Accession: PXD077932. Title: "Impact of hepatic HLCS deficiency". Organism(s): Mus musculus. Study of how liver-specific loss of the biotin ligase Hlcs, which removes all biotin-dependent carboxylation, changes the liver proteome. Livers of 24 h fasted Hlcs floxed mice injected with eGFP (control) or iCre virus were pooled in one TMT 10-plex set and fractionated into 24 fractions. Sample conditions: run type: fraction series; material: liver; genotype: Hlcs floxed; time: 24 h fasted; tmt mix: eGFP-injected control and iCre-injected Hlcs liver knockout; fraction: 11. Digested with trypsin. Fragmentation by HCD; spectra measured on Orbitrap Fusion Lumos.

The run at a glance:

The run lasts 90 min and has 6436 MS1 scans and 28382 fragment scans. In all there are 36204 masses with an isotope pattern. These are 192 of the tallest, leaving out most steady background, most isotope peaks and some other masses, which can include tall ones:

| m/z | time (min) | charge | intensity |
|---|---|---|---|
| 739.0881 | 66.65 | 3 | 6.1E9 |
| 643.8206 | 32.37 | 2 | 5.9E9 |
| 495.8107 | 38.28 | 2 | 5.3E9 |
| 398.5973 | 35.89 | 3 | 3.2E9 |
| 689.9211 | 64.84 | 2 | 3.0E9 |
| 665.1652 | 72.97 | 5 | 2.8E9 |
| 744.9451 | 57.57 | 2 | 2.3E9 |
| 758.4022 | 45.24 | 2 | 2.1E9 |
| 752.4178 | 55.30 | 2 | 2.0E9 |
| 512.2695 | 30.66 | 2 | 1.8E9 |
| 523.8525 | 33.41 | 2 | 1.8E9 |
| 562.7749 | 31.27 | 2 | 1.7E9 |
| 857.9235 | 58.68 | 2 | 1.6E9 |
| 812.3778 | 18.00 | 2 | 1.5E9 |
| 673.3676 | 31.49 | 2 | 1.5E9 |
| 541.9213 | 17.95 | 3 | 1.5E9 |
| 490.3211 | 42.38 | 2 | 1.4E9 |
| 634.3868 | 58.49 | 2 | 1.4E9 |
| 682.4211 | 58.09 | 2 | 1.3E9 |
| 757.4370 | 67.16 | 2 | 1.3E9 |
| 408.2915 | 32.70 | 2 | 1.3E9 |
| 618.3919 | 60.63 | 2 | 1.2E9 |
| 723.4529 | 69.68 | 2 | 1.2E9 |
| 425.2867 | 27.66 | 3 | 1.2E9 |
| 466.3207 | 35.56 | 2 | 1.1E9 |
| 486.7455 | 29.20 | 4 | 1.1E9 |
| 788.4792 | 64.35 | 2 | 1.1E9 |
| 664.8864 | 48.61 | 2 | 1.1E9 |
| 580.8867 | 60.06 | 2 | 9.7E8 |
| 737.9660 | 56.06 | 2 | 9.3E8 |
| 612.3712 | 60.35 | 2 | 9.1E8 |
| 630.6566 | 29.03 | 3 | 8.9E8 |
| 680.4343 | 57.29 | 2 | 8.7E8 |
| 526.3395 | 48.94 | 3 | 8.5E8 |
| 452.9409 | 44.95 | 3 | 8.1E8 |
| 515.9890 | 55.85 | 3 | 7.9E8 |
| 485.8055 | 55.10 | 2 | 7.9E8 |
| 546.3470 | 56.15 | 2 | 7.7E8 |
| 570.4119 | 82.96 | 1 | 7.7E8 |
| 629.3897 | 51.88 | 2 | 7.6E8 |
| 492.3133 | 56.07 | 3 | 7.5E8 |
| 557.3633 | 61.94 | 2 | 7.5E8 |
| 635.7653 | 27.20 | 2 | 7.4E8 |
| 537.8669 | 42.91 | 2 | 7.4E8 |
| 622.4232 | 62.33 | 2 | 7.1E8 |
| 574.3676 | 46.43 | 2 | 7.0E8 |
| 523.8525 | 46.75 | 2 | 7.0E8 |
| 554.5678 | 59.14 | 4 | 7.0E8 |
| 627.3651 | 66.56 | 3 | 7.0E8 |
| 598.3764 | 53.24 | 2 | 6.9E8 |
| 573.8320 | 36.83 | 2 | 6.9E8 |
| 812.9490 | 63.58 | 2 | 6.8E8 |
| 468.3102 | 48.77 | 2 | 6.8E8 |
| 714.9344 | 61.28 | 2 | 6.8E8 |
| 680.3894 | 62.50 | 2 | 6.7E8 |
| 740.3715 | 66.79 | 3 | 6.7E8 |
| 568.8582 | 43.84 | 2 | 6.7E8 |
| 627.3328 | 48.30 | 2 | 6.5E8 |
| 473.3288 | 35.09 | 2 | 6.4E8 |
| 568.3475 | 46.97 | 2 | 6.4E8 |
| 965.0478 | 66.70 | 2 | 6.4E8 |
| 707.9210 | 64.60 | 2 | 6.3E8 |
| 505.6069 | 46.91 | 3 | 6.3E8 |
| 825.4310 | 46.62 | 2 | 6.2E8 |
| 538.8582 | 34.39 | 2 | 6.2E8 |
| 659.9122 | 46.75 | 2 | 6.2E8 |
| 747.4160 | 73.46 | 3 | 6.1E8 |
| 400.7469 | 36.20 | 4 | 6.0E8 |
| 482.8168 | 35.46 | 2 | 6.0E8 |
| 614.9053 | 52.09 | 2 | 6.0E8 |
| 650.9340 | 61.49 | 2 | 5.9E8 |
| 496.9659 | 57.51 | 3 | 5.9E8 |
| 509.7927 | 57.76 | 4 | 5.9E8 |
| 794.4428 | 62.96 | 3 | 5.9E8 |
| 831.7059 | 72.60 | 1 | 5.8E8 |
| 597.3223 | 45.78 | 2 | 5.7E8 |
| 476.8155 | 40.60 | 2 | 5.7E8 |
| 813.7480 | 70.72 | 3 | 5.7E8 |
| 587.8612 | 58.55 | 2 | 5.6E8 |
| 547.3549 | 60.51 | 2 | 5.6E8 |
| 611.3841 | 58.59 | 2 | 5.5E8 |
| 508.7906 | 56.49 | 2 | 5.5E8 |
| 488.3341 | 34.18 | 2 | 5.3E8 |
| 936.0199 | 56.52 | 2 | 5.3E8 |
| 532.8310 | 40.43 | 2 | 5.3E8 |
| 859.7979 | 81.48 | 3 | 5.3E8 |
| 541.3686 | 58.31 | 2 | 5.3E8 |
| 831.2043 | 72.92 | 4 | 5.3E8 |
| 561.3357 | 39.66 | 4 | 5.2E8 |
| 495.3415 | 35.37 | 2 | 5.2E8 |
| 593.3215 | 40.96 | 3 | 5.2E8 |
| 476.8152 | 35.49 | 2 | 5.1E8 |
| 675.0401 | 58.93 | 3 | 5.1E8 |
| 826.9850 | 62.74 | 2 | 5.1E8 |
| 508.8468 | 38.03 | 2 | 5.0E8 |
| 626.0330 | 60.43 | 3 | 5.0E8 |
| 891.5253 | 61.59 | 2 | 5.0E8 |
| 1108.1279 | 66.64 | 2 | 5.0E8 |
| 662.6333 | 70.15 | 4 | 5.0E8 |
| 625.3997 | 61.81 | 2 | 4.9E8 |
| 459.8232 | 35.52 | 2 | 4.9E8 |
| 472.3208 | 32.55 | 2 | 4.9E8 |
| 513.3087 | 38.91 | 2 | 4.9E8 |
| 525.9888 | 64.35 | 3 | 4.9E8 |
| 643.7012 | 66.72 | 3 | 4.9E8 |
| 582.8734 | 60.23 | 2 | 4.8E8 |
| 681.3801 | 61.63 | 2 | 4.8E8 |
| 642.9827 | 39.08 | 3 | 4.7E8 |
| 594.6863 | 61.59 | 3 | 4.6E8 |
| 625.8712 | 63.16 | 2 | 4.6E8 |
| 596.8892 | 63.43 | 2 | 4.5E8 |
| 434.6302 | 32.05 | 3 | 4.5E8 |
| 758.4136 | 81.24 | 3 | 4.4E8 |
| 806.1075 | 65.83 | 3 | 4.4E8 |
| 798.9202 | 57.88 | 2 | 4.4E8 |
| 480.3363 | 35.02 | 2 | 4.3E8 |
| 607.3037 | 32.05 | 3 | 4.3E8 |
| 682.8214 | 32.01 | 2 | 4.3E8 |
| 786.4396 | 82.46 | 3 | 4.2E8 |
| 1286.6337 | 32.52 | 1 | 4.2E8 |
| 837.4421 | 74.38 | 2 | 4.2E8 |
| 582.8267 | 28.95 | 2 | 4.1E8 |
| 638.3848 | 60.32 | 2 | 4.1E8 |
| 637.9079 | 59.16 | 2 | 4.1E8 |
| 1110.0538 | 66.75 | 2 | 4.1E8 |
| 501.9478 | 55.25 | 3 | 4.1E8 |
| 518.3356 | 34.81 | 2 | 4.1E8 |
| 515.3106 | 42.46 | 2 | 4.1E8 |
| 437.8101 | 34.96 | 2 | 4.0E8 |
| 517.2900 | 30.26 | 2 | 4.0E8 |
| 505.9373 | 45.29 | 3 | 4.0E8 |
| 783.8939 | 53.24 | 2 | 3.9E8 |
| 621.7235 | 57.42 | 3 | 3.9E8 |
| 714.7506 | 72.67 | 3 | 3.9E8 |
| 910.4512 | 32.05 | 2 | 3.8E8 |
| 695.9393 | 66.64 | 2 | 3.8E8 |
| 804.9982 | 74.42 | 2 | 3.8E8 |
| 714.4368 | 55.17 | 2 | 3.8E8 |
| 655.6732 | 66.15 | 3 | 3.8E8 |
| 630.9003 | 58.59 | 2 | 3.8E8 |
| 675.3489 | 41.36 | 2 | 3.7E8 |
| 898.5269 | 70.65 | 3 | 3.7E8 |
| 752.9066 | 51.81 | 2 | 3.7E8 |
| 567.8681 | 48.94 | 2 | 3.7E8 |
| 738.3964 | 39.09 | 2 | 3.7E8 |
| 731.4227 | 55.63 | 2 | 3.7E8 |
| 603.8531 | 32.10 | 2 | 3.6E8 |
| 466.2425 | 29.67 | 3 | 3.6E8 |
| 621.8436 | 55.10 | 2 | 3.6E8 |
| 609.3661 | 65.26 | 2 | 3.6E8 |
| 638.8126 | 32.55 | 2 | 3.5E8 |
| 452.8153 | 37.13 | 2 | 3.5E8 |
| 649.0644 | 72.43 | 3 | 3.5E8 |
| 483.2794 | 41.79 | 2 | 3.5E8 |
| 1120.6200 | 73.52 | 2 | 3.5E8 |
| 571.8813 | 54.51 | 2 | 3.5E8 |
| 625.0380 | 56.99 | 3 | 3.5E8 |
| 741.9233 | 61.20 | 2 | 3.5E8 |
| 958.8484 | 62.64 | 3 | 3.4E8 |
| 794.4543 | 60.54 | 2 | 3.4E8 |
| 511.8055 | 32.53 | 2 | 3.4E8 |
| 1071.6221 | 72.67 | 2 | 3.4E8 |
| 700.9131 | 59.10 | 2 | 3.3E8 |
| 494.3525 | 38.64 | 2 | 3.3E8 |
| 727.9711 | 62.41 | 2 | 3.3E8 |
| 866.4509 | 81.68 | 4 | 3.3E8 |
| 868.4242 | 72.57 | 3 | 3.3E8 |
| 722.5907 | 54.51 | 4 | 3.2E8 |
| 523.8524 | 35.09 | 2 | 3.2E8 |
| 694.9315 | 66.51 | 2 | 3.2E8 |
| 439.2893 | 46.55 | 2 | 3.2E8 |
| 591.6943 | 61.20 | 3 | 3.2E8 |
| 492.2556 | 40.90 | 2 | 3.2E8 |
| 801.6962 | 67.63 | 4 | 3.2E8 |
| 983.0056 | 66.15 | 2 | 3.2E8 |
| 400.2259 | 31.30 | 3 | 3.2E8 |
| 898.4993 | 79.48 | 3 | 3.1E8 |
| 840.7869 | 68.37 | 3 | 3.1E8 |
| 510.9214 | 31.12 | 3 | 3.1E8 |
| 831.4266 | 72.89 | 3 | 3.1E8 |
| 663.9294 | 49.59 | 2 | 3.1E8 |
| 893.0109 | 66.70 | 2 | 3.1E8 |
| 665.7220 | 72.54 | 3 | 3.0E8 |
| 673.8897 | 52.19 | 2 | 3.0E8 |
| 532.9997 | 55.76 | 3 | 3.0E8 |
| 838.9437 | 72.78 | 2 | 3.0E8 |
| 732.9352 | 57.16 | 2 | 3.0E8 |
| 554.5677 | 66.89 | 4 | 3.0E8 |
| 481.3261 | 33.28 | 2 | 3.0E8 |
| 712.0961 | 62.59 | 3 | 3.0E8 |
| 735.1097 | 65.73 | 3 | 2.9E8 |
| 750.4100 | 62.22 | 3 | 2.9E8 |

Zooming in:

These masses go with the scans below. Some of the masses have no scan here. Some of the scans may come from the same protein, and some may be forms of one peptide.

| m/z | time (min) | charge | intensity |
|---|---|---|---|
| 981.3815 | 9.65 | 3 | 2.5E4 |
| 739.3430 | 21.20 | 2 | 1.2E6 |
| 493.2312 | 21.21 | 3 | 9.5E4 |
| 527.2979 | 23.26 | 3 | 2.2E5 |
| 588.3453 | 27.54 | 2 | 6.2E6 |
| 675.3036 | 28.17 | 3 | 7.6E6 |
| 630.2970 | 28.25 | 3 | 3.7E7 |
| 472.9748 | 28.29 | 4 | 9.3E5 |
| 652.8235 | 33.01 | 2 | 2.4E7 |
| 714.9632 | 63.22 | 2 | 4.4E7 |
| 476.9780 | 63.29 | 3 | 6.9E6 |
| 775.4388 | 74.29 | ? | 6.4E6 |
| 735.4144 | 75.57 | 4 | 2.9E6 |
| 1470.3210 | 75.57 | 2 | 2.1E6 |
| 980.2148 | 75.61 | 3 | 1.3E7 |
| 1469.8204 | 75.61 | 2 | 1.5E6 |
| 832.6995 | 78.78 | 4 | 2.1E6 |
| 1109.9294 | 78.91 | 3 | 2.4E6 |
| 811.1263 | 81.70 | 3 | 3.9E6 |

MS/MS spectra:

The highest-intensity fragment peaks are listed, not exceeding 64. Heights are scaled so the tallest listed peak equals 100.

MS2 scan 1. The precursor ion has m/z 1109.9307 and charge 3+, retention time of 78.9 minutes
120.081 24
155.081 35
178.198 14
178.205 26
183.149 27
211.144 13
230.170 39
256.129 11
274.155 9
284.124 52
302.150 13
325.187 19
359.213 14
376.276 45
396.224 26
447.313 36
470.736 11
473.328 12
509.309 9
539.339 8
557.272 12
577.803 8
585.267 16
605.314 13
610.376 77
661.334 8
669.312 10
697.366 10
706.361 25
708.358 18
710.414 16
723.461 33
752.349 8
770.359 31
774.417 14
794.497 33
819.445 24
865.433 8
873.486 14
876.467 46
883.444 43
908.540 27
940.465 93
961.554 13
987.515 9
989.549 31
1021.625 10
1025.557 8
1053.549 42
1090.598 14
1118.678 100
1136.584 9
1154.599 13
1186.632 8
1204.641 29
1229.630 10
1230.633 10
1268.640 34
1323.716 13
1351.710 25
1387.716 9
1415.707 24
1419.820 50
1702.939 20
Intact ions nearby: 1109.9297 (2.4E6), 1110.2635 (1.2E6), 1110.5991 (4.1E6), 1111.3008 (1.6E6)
Peak annotations: {"376.28": "y1", "447.31": "y2", "610.38": "y3", "723.46": "y4", "794.50": "y5", "908.54": "y6", "1021.63": "y7", "1118.68": "y8", "1419.82": "y11", "710.41": "y11(2+)", "1702.94": "y14", "359.21": "b1", "669.31": "b3", "770.36": "b4", "883.44": "b5", "940.47": "b6", "1053.55": "b7", "1154.60": "b8", "1268.64": "b9", "1415.71": "b10", "605.31": "b3-CH4SO", "706.36": "b4-CH4SO", "752.35": "b4-H2O", "819.45": "b5-CH4SO", "865.43": "b5-H2O", "876.47": "b6-CH4SO", "989.55": "b7-CH4SO", "1090.60": "b8-CH4SO", "1136.58": "b8-H2O", "1204.64": "b9-CH4SO", "1351.71": "b10-CH4SO", "1025.56": "a7", "1387.72": "a10", "155.08": "internal PG", "183.15": "internal PI-CO", "211.14": "internal PI", "284.12": "internal PGE", "302.15": "internal PGF", "325.19": "internal PLN", "396.22": "internal PLNA", "509.31": "internal PLNAI", "585.27": "internal PGEPGF", "120.08": "immonium F", "230.17": "whole tag"}
Peptide call: (+229.16)-EM(+15.99)YTLGITNFPIPGEPGFPLNAIYAK(+229.16)
Certainty: high
Source protein: Actin-related protein 2/3 complex subunit 3 (Arpc3, Q9JM76)

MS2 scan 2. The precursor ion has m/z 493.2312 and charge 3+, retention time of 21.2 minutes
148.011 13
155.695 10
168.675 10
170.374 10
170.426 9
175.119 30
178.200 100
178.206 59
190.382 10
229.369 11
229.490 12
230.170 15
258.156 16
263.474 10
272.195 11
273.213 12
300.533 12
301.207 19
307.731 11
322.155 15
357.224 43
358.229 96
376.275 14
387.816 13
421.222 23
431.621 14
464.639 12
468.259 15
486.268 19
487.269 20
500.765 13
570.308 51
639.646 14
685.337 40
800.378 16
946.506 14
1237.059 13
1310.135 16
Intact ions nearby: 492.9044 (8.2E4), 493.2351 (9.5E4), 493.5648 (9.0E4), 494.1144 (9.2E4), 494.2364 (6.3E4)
Peak annotations: {"175.12": "y1", "322.16": "y2", "421.22": "y3", "301.21": "b1", "358.23": "b2", "570.31": "b4", "685.34": "b5", "258.16": "y2-CH4SO", "357.22": "y3-CH4SO", "486.27": "y4-CH4SO", "273.21": "a1", "230.17": "whole tag"}
Peptide call: (+229.16)-AGPDDNEEVM(+15.99)R
Certainty: high
Source protein: General transcription factor IIE subunit 1 (Gtf2e1, Q9D0D5)

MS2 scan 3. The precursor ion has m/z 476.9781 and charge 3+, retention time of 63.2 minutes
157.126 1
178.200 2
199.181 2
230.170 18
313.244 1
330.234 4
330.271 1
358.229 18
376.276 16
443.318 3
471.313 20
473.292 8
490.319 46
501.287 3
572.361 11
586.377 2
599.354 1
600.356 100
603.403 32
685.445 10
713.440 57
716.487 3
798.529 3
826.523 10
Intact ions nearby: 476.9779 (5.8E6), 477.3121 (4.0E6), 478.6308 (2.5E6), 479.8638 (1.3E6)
Peak annotations: {"376.28": "y1", "490.32": "y2", "603.40": "y3", "716.49": "y4", "358.23": "b1", "471.31": "b2", "600.36": "b3", "713.44": "b4", "826.52": "b5", "473.29": "y2-NH3", "586.38": "y3-NH3", "330.23": "a1", "443.32": "a2", "572.36": "a3", "685.45": "a4", "798.53": "a5", "230.17": "whole tag"}
Peptide call: (+229.16)-QLELILNK(+229.16)
Certainty: high
Source protein: Aldo-keto reductase family 1 member D1 (Akr1d1, Q8VCX1)

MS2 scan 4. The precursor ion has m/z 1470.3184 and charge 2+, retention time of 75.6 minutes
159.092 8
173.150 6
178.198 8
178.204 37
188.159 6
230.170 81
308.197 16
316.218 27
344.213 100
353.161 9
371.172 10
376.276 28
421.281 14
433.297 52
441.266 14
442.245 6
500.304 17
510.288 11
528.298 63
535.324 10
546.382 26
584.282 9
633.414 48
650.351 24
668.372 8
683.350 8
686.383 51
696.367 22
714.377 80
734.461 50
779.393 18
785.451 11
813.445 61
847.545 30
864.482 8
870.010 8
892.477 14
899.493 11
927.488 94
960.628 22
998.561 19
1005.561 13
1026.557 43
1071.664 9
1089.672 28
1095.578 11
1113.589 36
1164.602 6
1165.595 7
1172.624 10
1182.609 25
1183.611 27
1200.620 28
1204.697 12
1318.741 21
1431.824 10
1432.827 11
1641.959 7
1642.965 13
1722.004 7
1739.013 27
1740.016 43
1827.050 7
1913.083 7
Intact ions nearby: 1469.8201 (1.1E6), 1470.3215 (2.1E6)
Peak annotations: {"376.28": "y1", "433.30": "y2", "546.38": "y3", "633.41": "y4", "734.46": "y5", "847.55": "y6", "960.63": "y7", "1089.67": "y8", "1204.70": "y9", "1318.74": "y10", "1431.82": "y11", "1641.96": "y13", "1739.01": "y14", "870.01": "y14(2+)", "1913.08": "y16", "344.21": "b1", "441.27": "b2", "528.30": "b3", "714.38": "b4", "813.45": "b5", "927.49": "b6", "1026.56": "b7", "1113.59": "b8", "1200.62": "b9", "1071.66": "y8-H2O", "510.29": "b3-H2O", "696.37": "b4-H2O", "1095.58": "b8-H2O", "1182.61": "b9-H2O", "316.22": "a1", "500.30": "a3", "686.38": "a4", "785.45": "a5", "899.49": "a6", "998.56": "a7", "1172.62": "a9", "308.20": "internal PPL", "353.16": "internal PSW-H2O", "371.17": "internal PSW", "421.28": "internal PPLL", "535.32": "internal PPLLN", "584.28": "internal PSWVN", "650.35": "internal PPLLND", "683.35": "internal PSWVNV", "159.09": "immonium W", "230.17": "whole tag", "1183.61": "b9-H2O+i", "1432.83": "y11+i", "1642.97": "y13+i", "1740.02": "y14+i"}
Peptide call: (+229.16)-NPSWVNVSSPPLLNDELLTSLGK(+229.16) with an M+1 precursor
Certainty: high
Source protein: Aldo-keto reductase family 1 member D1 (Akr1d1, Q8VCX1)

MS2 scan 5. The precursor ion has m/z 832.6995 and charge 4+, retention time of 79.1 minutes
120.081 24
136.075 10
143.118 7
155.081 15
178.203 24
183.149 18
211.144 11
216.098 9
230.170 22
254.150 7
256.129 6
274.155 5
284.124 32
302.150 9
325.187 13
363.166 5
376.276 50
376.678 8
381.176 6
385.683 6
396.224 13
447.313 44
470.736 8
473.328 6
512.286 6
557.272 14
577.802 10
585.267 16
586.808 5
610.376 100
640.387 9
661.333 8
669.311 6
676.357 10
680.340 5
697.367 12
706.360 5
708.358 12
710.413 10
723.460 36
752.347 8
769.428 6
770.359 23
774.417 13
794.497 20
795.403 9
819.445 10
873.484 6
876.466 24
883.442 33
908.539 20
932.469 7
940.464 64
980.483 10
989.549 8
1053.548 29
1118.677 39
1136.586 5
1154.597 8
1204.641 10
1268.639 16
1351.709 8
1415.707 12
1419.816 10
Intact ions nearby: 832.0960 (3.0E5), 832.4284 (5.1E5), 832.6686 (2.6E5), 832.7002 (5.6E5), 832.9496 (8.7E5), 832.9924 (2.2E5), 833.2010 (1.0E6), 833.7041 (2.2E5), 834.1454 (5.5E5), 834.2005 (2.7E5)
Same neutral mass as scan 1, in a different charge state and at about the same time. The peaks in common include that scan's y2, y3, y4, y5, y6, y8, y11 and y11(2+).
Peak annotations: {"376.28": "y1", "447.31": "y2", "610.38": "y3", "723.46": "y4", "794.50": "y5", "908.54": "y6", "1118.68": "y8", "1419.82": "y11", "710.41": "y11(2+)", "669.31": "b3", "770.36": "b4", "883.44": "b5", "940.46": "b6", "1053.55": "b7", "1154.60": "b8", "1268.64": "b9", "1415.71": "b10", "706.36": "b4-CH4SO", "752.35": "b4-H2O", "819.45": "b5-CH4SO", "876.47": "b6-CH4SO", "989.55": "b7-CH4SO", "1136.59": "b8-H2O", "1204.64": "b9-CH4SO", "1351.71": "b10-CH4SO", "155.08": "internal PG", "183.15": "internal PI-CO", "211.14": "internal PI", "216.10": "internal TN", "284.12": "internal PGE", "302.15": "internal PGF", "325.19": "internal PLN", "363.17": "internal TNF", "381.18": "internal PGEP", "396.22": "internal PLNA", "512.29": "internal PGFPL", "585.27": "internal PGEPGF", "120.08": "immonium F", "136.08": "immonium Y", "230.17": "whole tag"}
Peptide call: (+229.16)-EM(+15.99)YTLGITNFPIPGEPGFPLNAIYAK(+229.16)
Certainty: high
Source protein: Actin-related protein 2/3 complex subunit 3 (Arpc3, Q9JM76)

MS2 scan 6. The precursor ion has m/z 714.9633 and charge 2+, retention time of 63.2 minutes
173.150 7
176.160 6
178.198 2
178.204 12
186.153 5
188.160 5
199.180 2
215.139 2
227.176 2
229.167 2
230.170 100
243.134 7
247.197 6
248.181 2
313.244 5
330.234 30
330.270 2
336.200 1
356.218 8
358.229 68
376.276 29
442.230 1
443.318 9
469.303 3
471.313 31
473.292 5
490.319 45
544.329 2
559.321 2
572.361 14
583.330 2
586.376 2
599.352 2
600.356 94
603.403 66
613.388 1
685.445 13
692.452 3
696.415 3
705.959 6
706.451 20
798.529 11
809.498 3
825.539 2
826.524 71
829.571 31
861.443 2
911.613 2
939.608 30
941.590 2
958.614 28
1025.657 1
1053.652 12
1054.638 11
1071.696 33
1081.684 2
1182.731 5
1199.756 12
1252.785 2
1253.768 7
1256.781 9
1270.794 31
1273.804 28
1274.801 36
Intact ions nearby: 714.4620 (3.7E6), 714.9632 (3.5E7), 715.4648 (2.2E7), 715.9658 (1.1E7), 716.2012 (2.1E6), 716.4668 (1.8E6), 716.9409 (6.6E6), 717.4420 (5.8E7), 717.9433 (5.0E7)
Same neutral mass as scan 3, at another charge and at about the same time. The peaks in common include that scan's b1, b2, b3, b5, y1, y2 and y3.
Peak annotations: {"376.28": "y1", "490.32": "y2", "603.40": "y3", "829.57": "y5", "958.61": "y6", "1071.70": "y7", "358.23": "b1", "471.31": "b2", "600.36": "b3", "826.52": "b5", "939.61": "b6", "1053.65": "b7", "473.29": "y2-NH3", "586.38": "y3-NH3", "941.59": "y6-NH3", "583.33": "b3-NH3", "696.42": "b4-NH3", "809.50": "b5-NH3", "330.23": "a1", "443.32": "a2", "572.36": "a3", "798.53": "a5", "911.61": "a6", "1025.66": "a7", "705.96": "p-H2O(2+)", "706.45": "p-NH3(2+)", "199.18": "internal LI-CO", "215.14": "internal LE-CO", "227.18": "internal LI", "243.13": "internal LE", "356.22": "internal LEL", "469.30": "internal LELI", "230.17": "whole tag"}
Peptide call: (+229.16)-QLELILNK(+229.16)
Certainty: high
Source protein: Aldo-keto reductase family 1 member D1 (Akr1d1, Q8VCX1)

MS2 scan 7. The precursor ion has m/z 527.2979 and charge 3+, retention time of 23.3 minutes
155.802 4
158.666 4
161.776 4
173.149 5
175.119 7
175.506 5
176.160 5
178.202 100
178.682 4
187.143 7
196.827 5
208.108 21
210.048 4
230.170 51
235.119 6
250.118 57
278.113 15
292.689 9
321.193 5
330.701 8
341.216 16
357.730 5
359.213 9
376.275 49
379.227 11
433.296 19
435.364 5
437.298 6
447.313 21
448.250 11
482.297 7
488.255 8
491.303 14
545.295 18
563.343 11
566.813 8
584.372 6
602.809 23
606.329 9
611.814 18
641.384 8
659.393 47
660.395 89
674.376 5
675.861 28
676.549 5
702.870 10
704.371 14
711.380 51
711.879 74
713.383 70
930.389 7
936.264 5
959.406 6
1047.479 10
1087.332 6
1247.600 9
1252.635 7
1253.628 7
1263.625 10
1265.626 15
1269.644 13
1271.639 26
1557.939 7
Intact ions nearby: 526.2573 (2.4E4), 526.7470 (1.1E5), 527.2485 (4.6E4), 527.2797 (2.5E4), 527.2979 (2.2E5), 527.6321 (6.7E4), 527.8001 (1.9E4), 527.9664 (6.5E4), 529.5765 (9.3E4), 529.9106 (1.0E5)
Peak annotations: {"376.28": "y1", "491.30": "y2", "606.33": "y3", "482.30": "y4(2+)", "359.21": "b1", "488.26": "b2", "545.30": "b5(2+)", "602.81": "b6(2+)", "230.17": "whole tag"}
Peptide call: (+229.16)-EEEK(+229.16)DDK(+229.16)
Certainty: fairly high
Source protein: High mobility group nucleosome-binding domain-containing protein 5 (Hmgn5, Q9JL35) (or a close relative)

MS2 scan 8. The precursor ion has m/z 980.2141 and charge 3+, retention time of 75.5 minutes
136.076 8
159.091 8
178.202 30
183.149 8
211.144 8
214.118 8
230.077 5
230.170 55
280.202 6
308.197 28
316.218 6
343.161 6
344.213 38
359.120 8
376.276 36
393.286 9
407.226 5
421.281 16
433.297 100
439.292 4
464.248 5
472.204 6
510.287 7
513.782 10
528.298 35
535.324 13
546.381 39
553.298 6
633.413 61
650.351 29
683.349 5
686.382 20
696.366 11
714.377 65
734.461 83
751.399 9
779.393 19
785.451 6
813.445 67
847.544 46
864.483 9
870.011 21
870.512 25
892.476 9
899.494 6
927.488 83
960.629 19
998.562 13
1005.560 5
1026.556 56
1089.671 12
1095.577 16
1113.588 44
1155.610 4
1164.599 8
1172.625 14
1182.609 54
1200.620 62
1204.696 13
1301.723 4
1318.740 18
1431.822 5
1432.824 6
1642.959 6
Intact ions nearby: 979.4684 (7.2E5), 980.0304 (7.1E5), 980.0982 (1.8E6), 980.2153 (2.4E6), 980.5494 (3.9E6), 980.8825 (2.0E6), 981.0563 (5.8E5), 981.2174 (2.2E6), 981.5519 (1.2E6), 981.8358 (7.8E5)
Peak annotations: {"376.28": "y1", "433.30": "y2", "546.38": "y3", "633.41": "y4", "734.46": "y5", "847.54": "y6", "960.63": "y7", "1089.67": "y8", "1204.70": "y9", "1318.74": "y10", "1431.82": "y11", "870.01": "y14(2+)", "344.21": "b1", "528.30": "b3", "714.38": "b4", "813.45": "b5", "927.49": "b6", "1026.56": "b7", "1113.59": "b8", "1200.62": "b9", "1301.72": "y10-NH3", "510.29": "b3-H2O", "696.37": "b4-H2O", "1095.58": "b8-H2O", "1182.61": "b9-H2O", "316.22": "a1", "686.38": "a4", "785.45": "a5", "899.49": "a6", "998.56": "a7", "1172.63": "a9", "183.15": "internal PL-CO", "211.14": "internal PL", "214.12": "internal VN", "230.08": "internal ND", "308.20": "internal PPL", "343.16": "internal LND", "359.12": "internal NDE", "421.28": "internal PPLL", "472.20": "internal LNDE", "535.32": "internal PPLLN", "553.30": "internal PLLND", "650.35": "internal PPLLND", "683.35": "internal PSWVNV", "159.09": "immonium W", "230.17": "whole tag", "870.51": "y14(2+)+i", "1432.82": "y11+i"}
Peptide call: (+229.16)-NPSWVNVSSPPLLNDELLTSLGK(+229.16)
Certainty: high
Source protein: Aldo-keto reductase family 1 member D1 (Akr1d1, Q8VCX1)

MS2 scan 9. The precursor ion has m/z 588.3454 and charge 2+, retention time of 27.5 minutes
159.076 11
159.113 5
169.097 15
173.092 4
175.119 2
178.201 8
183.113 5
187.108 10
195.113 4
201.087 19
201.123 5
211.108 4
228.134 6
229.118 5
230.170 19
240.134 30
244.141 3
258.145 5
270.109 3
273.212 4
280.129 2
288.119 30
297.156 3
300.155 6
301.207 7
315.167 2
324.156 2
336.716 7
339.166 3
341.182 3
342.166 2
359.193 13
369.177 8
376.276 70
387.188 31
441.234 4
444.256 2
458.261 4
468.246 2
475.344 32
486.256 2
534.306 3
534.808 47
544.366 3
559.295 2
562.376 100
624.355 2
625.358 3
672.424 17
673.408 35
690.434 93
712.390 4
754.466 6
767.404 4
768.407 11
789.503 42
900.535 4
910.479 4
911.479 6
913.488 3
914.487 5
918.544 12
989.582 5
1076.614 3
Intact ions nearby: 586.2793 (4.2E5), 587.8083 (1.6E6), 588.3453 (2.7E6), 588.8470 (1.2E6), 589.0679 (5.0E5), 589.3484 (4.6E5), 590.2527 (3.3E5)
Peak annotations: {"376.28": "y1", "475.34": "y2", "562.38": "y3", "690.43": "y4", "789.50": "y5", "918.54": "y6", "989.58": "y7", "1076.61": "y8", "187.11": "b2", "258.15": "b3", "387.19": "b4", "486.26": "b5", "544.37": "y3-H2O", "672.42": "y4-H2O", "673.41": "y4-NH3", "336.72": "y4-H2O(2+)", "900.54": "y6-H2O", "169.10": "b2-H2O", "240.13": "b3-H2O", "369.18": "b4-H2O", "468.25": "b5-H2O", "159.11": "a2", "359.19": "a4", "458.26": "a5", "159.08": "internal SA", "173.09": "internal AE-CO", "201.09": "internal AE", "201.12": "internal EV-CO", "211.11": "internal EV-H2O", "228.13": "internal VQ", "229.12": "internal EV", "270.11": "internal SAE-H2O", "288.12": "internal SAE", "297.16": "internal VQS-H2O", "300.16": "internal AEV", "315.17": "internal VQS", "230.17": "whole tag"}
Peptide call: VSAEVQSVK(+229.16)
Certainty: high
Source protein: Macrophage scavenger receptor types I and II (Msr1, P30204)

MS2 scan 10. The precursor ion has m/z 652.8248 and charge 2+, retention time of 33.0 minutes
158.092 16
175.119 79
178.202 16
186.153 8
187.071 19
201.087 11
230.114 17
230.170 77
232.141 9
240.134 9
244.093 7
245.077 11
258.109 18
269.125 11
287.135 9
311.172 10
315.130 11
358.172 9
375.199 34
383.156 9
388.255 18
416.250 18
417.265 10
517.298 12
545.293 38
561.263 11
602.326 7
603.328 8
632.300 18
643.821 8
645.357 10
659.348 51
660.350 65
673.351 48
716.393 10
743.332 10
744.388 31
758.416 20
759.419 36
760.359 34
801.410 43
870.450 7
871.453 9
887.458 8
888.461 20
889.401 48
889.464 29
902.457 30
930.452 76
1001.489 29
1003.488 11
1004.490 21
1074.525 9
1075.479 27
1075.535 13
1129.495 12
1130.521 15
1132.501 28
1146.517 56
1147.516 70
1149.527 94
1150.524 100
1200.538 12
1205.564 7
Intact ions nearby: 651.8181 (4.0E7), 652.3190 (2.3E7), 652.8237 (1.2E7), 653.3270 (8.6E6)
Peak annotations: {"175.12": "y1", "375.20": "y3", "561.26": "y5", "632.30": "y6", "760.36": "y7", "889.40": "y8", "416.25": "b1", "545.29": "b2", "673.35": "b3", "744.39": "b4", "801.41": "b5", "930.45": "b6", "1001.49": "b7", "158.09": "y1-NH3", "287.14": "y2-NH3", "358.17": "y3-NH3", "743.33": "y7-NH3", "388.26": "a1", "517.30": "a2", "645.36": "a3", "716.39": "a4", "902.46": "a6", "643.82": "p-H2O(2+)", "258.11": "internal AGE", "230.17": "whole tag"}
Peptide call: (+229.16)-WEQAGEAER
Certainty: high
Source protein: H-2 class I histocompatibility antigen, K-B alpha chain (H2-K1, P01901)

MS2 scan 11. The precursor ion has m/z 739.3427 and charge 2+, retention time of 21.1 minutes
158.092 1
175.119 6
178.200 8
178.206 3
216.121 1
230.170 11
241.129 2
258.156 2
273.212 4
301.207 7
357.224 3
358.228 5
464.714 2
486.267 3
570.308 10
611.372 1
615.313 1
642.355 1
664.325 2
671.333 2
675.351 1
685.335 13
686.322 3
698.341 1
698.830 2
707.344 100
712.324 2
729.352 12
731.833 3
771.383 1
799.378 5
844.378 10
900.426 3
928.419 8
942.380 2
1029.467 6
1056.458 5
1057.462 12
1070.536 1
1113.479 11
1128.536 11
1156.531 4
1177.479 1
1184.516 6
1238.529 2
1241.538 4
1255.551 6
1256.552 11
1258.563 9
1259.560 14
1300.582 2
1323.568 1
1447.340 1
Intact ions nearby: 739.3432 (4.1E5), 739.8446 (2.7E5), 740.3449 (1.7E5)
Same neutral mass as scan 2, at another charge and at about the same time. The peaks in common include that scan's b1, b2, b4, b5 and y1.
Peak annotations: {"175.12": "y1", "1177.48": "y10", "301.21": "b1", "358.23": "b2", "570.31": "b4", "685.34": "b5", "799.38": "b6", "928.42": "b7", "1057.46": "b8", "1156.53": "b9", "158.09": "y1-NH3", "258.16": "y2-CH4SO", "357.22": "y3-CH4SO", "486.27": "y4-CH4SO", "615.31": "y5-CH4SO", "729.35": "y6-CH4SO", "844.38": "y7-CH4SO", "1056.46": "y9-CH4SO", "1113.48": "y10-CH4SO", "273.21": "a1", "771.38": "a6", "900.43": "a7", "1029.47": "a8", "1128.54": "a9", "707.34": "p-CH4SO(2+)", "230.17": "whole tag"}
Peptide call: (+229.16)-AGPDDNEEVM(+15.99)R
Certainty: high
Source protein: General transcription factor IIE subunit 1 (Gtf2e1, Q9D0D5)

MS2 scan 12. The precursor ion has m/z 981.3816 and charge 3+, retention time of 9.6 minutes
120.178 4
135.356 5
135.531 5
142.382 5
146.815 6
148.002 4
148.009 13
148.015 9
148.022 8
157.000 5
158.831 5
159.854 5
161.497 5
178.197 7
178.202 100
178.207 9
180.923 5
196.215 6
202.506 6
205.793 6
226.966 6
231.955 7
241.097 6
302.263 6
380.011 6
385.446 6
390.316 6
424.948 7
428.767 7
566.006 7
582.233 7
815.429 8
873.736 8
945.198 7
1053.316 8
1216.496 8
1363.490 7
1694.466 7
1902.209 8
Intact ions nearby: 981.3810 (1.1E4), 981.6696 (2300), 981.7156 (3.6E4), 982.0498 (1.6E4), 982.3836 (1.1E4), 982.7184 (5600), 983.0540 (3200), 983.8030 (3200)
Peak annotations: none
Peptide call: no confident match

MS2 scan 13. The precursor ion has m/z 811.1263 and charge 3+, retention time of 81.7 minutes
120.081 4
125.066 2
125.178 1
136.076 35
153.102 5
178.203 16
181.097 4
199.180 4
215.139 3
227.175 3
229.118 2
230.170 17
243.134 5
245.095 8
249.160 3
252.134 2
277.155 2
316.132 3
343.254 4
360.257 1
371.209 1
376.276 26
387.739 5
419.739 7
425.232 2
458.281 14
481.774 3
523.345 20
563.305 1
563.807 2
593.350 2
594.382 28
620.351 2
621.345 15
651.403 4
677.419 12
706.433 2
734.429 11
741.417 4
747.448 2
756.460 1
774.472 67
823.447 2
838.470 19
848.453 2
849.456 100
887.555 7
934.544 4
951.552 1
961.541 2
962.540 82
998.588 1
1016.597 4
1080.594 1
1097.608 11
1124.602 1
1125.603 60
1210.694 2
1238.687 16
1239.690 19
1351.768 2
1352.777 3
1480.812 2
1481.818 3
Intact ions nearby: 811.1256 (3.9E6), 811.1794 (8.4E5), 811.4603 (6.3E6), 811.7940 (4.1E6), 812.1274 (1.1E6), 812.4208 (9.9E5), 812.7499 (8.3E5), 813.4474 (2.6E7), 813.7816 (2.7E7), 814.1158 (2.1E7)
Peak annotations: {"376.28": "y1", "523.35": "y2", "594.38": "y3", "741.42": "y4", "371.21": "y4(2+)", "838.47": "y5", "419.74": "y5(2+)", "951.55": "y6", "1080.59": "y7", "343.25": "b1", "458.28": "b2", "621.35": "b3", "734.43": "b4", "849.46": "b5", "962.54": "b6", "1125.60": "b7", "1238.69": "b8", "1351.77": "b9", "1480.81": "b10", "677.42": "y4-CH4SO", "774.47": "y5-CH4SO", "387.74": "y5-CH4SO(2+)", "887.56": "y6-CH4SO", "1016.60": "y7-CH4SO", "593.35": "a3", "706.43": "a4", "934.54": "a6", "1097.61": "a7", "1210.69": "a8", "199.18": "internal II-CO", "215.14": "internal IE-CO", "227.18": "internal II", "229.12": "internal ID", "243.13": "internal IE", "245.10": "internal PM(+15.99)", "249.16": "internal YI-CO", "277.16": "internal YI", "316.13": "internal PM(+15.99)A", "120.08": "immonium F", "136.08": "immonium Y", "230.17": "whole tag", "1239.69": "b8+i", "1352.78": "b9+i", "1481.82": "b10+i"}
Peptide call: (+229.16)-LDYIDLYIIELPM(+15.99)AFK(+229.16)
Certainty: high
Source protein: Aldo-keto reductase family 1 member D1 (Akr1d1, Q8VCX1)

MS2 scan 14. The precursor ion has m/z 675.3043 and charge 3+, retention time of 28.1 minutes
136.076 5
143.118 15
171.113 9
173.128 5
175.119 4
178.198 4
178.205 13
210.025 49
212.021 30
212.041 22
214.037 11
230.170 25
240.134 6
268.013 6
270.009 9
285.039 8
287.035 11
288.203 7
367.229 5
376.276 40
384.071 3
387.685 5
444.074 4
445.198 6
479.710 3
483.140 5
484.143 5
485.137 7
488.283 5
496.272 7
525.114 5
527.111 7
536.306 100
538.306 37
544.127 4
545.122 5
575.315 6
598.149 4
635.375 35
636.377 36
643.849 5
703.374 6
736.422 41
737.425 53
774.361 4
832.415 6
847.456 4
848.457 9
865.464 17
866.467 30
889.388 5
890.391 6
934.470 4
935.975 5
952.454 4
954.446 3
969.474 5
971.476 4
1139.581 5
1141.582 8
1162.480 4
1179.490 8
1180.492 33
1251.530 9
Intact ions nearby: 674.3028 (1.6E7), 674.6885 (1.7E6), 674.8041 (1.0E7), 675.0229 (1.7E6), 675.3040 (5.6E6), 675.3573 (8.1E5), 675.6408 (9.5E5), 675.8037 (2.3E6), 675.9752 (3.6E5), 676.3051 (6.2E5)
Peak annotations: {"175.12": "y1", "288.20": "y2", "488.28": "y4", "575.32": "y5", "703.37": "y6", "832.42": "y7", "367.23": "b1", "496.27": "b2", "774.36": "b4", "387.69": "b4(2+)", "889.39": "b5", "445.20": "b5(2+)", "479.71": "b6-H2O(2+)", "136.08": "immonium Y", "230.17": "whole tag"}
Peptide call: (+229.16)-HEYDDSSEEQSAEIR
Certainty: fairly high
Source protein: Isoform 2 of RNA-binding protein 10 (Rbm10, Q99KG3-2)

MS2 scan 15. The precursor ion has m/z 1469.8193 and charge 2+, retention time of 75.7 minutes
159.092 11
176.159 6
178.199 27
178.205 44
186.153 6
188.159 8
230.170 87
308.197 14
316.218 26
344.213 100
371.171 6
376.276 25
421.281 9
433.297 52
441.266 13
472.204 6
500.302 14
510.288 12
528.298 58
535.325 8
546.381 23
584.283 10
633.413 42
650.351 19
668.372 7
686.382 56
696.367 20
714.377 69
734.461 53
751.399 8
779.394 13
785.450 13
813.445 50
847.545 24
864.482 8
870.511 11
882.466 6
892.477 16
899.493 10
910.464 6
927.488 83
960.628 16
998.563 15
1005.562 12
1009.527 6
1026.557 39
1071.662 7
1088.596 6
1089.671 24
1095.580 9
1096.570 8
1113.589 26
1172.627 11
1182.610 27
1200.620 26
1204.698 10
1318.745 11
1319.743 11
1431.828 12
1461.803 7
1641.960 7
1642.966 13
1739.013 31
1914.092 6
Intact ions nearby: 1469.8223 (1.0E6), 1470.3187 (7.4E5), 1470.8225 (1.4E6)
The same neutral mass as scan 8, in a different charge state and at about the same time. Recurring here: that scan's y4, y5, y6, y7, y8, y9, y10 and y11.
Peak annotations: {"376.28": "y1", "433.30": "y2", "546.38": "y3", "633.41": "y4", "734.46": "y5", "847.55": "y6", "960.63": "y7", "1089.67": "y8", "1204.70": "y9", "1318.75": "y10", "1431.83": "y11", "1641.96": "y13", "1739.01": "y14", "344.21": "b1", "441.27": "b2", "528.30": "b3", "714.38": "b4", "813.45": "b5", "927.49": "b6", "1026.56": "b7", "1113.59": "b8", "1200.62": "b9", "1071.66": "y8-H2O", "510.29": "b3-H2O", "696.37": "b4-H2O", "910.46": "b6-NH3", "1009.53": "b7-NH3", "1095.58": "b8-H2O", "1096.57": "b8-NH3", "1182.61": "b9-H2O", "316.22": "a1", "500.30": "a3", "686.38": "a4", "785.45": "a5", "899.49": "a6", "998.56": "a7", "1172.63": "a9", "308.20": "internal PPL", "371.17": "internal PSW", "421.28": "internal PPLL", "472.20": "internal LNDE", "535.33": "internal PPLLN", "584.28": "internal PSWVN", "650.35": "internal PPLLND", "159.09": "immonium W", "230.17": "whole tag", "1319.74": "y10+i", "1642.97": "y13+i"}
Peptide call: (+229.16)-NPSWVNVSSPPLLNDELLTSLGK(+229.16)
Certainty: high
Source protein: Aldo-keto reductase family 1 member D1 (Akr1d1, Q8VCX1)

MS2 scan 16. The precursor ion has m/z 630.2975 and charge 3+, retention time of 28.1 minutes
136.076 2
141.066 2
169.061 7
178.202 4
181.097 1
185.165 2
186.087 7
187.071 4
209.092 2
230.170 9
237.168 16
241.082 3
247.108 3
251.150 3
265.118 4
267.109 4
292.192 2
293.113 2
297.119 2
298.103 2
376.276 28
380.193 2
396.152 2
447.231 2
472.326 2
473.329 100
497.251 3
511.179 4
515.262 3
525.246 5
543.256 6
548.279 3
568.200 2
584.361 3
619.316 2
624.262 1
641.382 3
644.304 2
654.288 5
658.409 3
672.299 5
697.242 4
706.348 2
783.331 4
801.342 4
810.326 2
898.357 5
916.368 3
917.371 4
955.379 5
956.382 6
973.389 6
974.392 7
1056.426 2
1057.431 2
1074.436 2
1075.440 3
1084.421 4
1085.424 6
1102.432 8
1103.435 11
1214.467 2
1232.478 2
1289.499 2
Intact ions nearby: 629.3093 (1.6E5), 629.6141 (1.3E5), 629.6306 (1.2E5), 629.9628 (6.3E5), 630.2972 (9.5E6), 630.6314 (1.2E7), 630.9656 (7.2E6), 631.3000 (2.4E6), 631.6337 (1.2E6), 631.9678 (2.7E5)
Peak annotations: {"376.28": "y1", "473.33": "y2", "237.17": "y2(2+)", "658.41": "y4", "293.11": "b2", "543.26": "b4", "672.30": "b5", "801.34": "b6", "916.37": "b7", "973.39": "b8", "1102.43": "b9", "584.36": "y3-NH3", "641.38": "y4-NH3", "525.25": "b4-H2O", "654.29": "b5-H2O", "783.33": "b6-H2O", "898.36": "b7-H2O", "955.38": "b8-H2O", "1084.42": "b9-H2O", "265.12": "a2", "515.26": "a4", "644.30": "a5", "1074.44": "a9", "169.06": "internal GE-H2O", "186.09": "internal GQ", "187.07": "internal GE", "251.15": "internal LH", "267.11": "internal HE", "380.19": "internal LHE", "396.15": "internal HEE", "511.18": "internal HEED", "136.08": "immonium Y", "230.17": "whole tag", "917.37": "b7+i", "974.39": "b8+i", "1103.44": "b9+i"}
Peptide call: EYLHEEDGEEGQPK(+229.16)
Certainty: high
Source protein: High mobility group nucleosome-binding domain-containing protein 5 (Hmgn5, Q9JL35)

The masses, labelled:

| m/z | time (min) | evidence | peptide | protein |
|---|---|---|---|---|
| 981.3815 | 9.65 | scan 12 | not assigned | - |
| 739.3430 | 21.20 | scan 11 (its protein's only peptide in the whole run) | (+229.16)-AGPDDNEEVM(+15.99)R | Gtf2e1 (rests on one peptide) |
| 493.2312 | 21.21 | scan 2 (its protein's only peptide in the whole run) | (+229.16)-AGPDDNEEVM(+15.99)R | Gtf2e1 (rests on one peptide) |
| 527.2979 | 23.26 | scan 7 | (+229.16)-EEEK(+229.16)DDK(+229.16) | Hmgn5 (or a close relative) |
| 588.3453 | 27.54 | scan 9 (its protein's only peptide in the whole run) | VSAEVQSVK(+229.16) | Msr1 (rests on one peptide) |
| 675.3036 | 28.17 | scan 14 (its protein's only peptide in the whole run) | (+229.16)-HEYDDSSEEQSAEIR | Rbm10 (rests on one peptide) |
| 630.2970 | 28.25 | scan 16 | EYLHEEDGEEGQPK(+229.16) | Hmgn5 |
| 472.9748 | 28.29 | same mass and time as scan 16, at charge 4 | EYLHEEDGEEGQPK(+229.16) | Hmgn5 |
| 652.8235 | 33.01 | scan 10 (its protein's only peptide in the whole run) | (+229.16)-WEQAGEAER | H2-K1 (rests on one peptide) |
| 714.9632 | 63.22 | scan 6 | (+229.16)-QLELILNK(+229.16) | Akr1d1 |
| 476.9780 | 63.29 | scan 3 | (+229.16)-QLELILNK(+229.16) | Akr1d1 |
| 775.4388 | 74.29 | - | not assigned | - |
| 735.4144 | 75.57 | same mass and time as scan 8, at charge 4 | (+229.16)-NPSWVNVSSPPLLNDELLTSLGK(+229.16) | Akr1d1 |
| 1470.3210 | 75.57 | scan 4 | (+229.16)-NPSWVNVSSPPLLNDELLTSLGK(+229.16) with an M+1 precursor | Akr1d1 |
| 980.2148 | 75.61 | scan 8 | (+229.16)-NPSWVNVSSPPLLNDELLTSLGK(+229.16) | Akr1d1 |
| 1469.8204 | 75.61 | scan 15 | (+229.16)-NPSWVNVSSPPLLNDELLTSLGK(+229.16) | Akr1d1 |
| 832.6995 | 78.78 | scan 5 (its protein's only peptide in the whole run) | (+229.16)-EM(+15.99)YTLGITNFPIPGEPGFPLNAIYAK(+229.16) | Arpc3 (rests on one peptide) |
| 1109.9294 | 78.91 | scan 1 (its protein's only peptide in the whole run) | (+229.16)-EM(+15.99)YTLGITNFPIPGEPGFPLNAIYAK(+229.16) | Arpc3 (rests on one peptide) |
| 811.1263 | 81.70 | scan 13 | (+229.16)-LDYIDLYIIELPM(+15.99)AFK(+229.16) | Akr1d1 |

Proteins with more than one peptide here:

- Scans 3, 4, 6, 8, 13 and 15: 3 peptides of Aldo-keto reductase family 1 member D1 (Akr1d1, Q8VCX1). These scans cover residues 110-125, 174-181 and 226-248 of its 325 residues.
- Scans 7 and 16: 2 peptides of High mobility group nucleosome-binding domain-containing protein 5 (Hmgn5, Q9JL35). These scans cover residues 196-202 and 291-304 of its 406 residues. 1 of the peptides could also come from a close relative.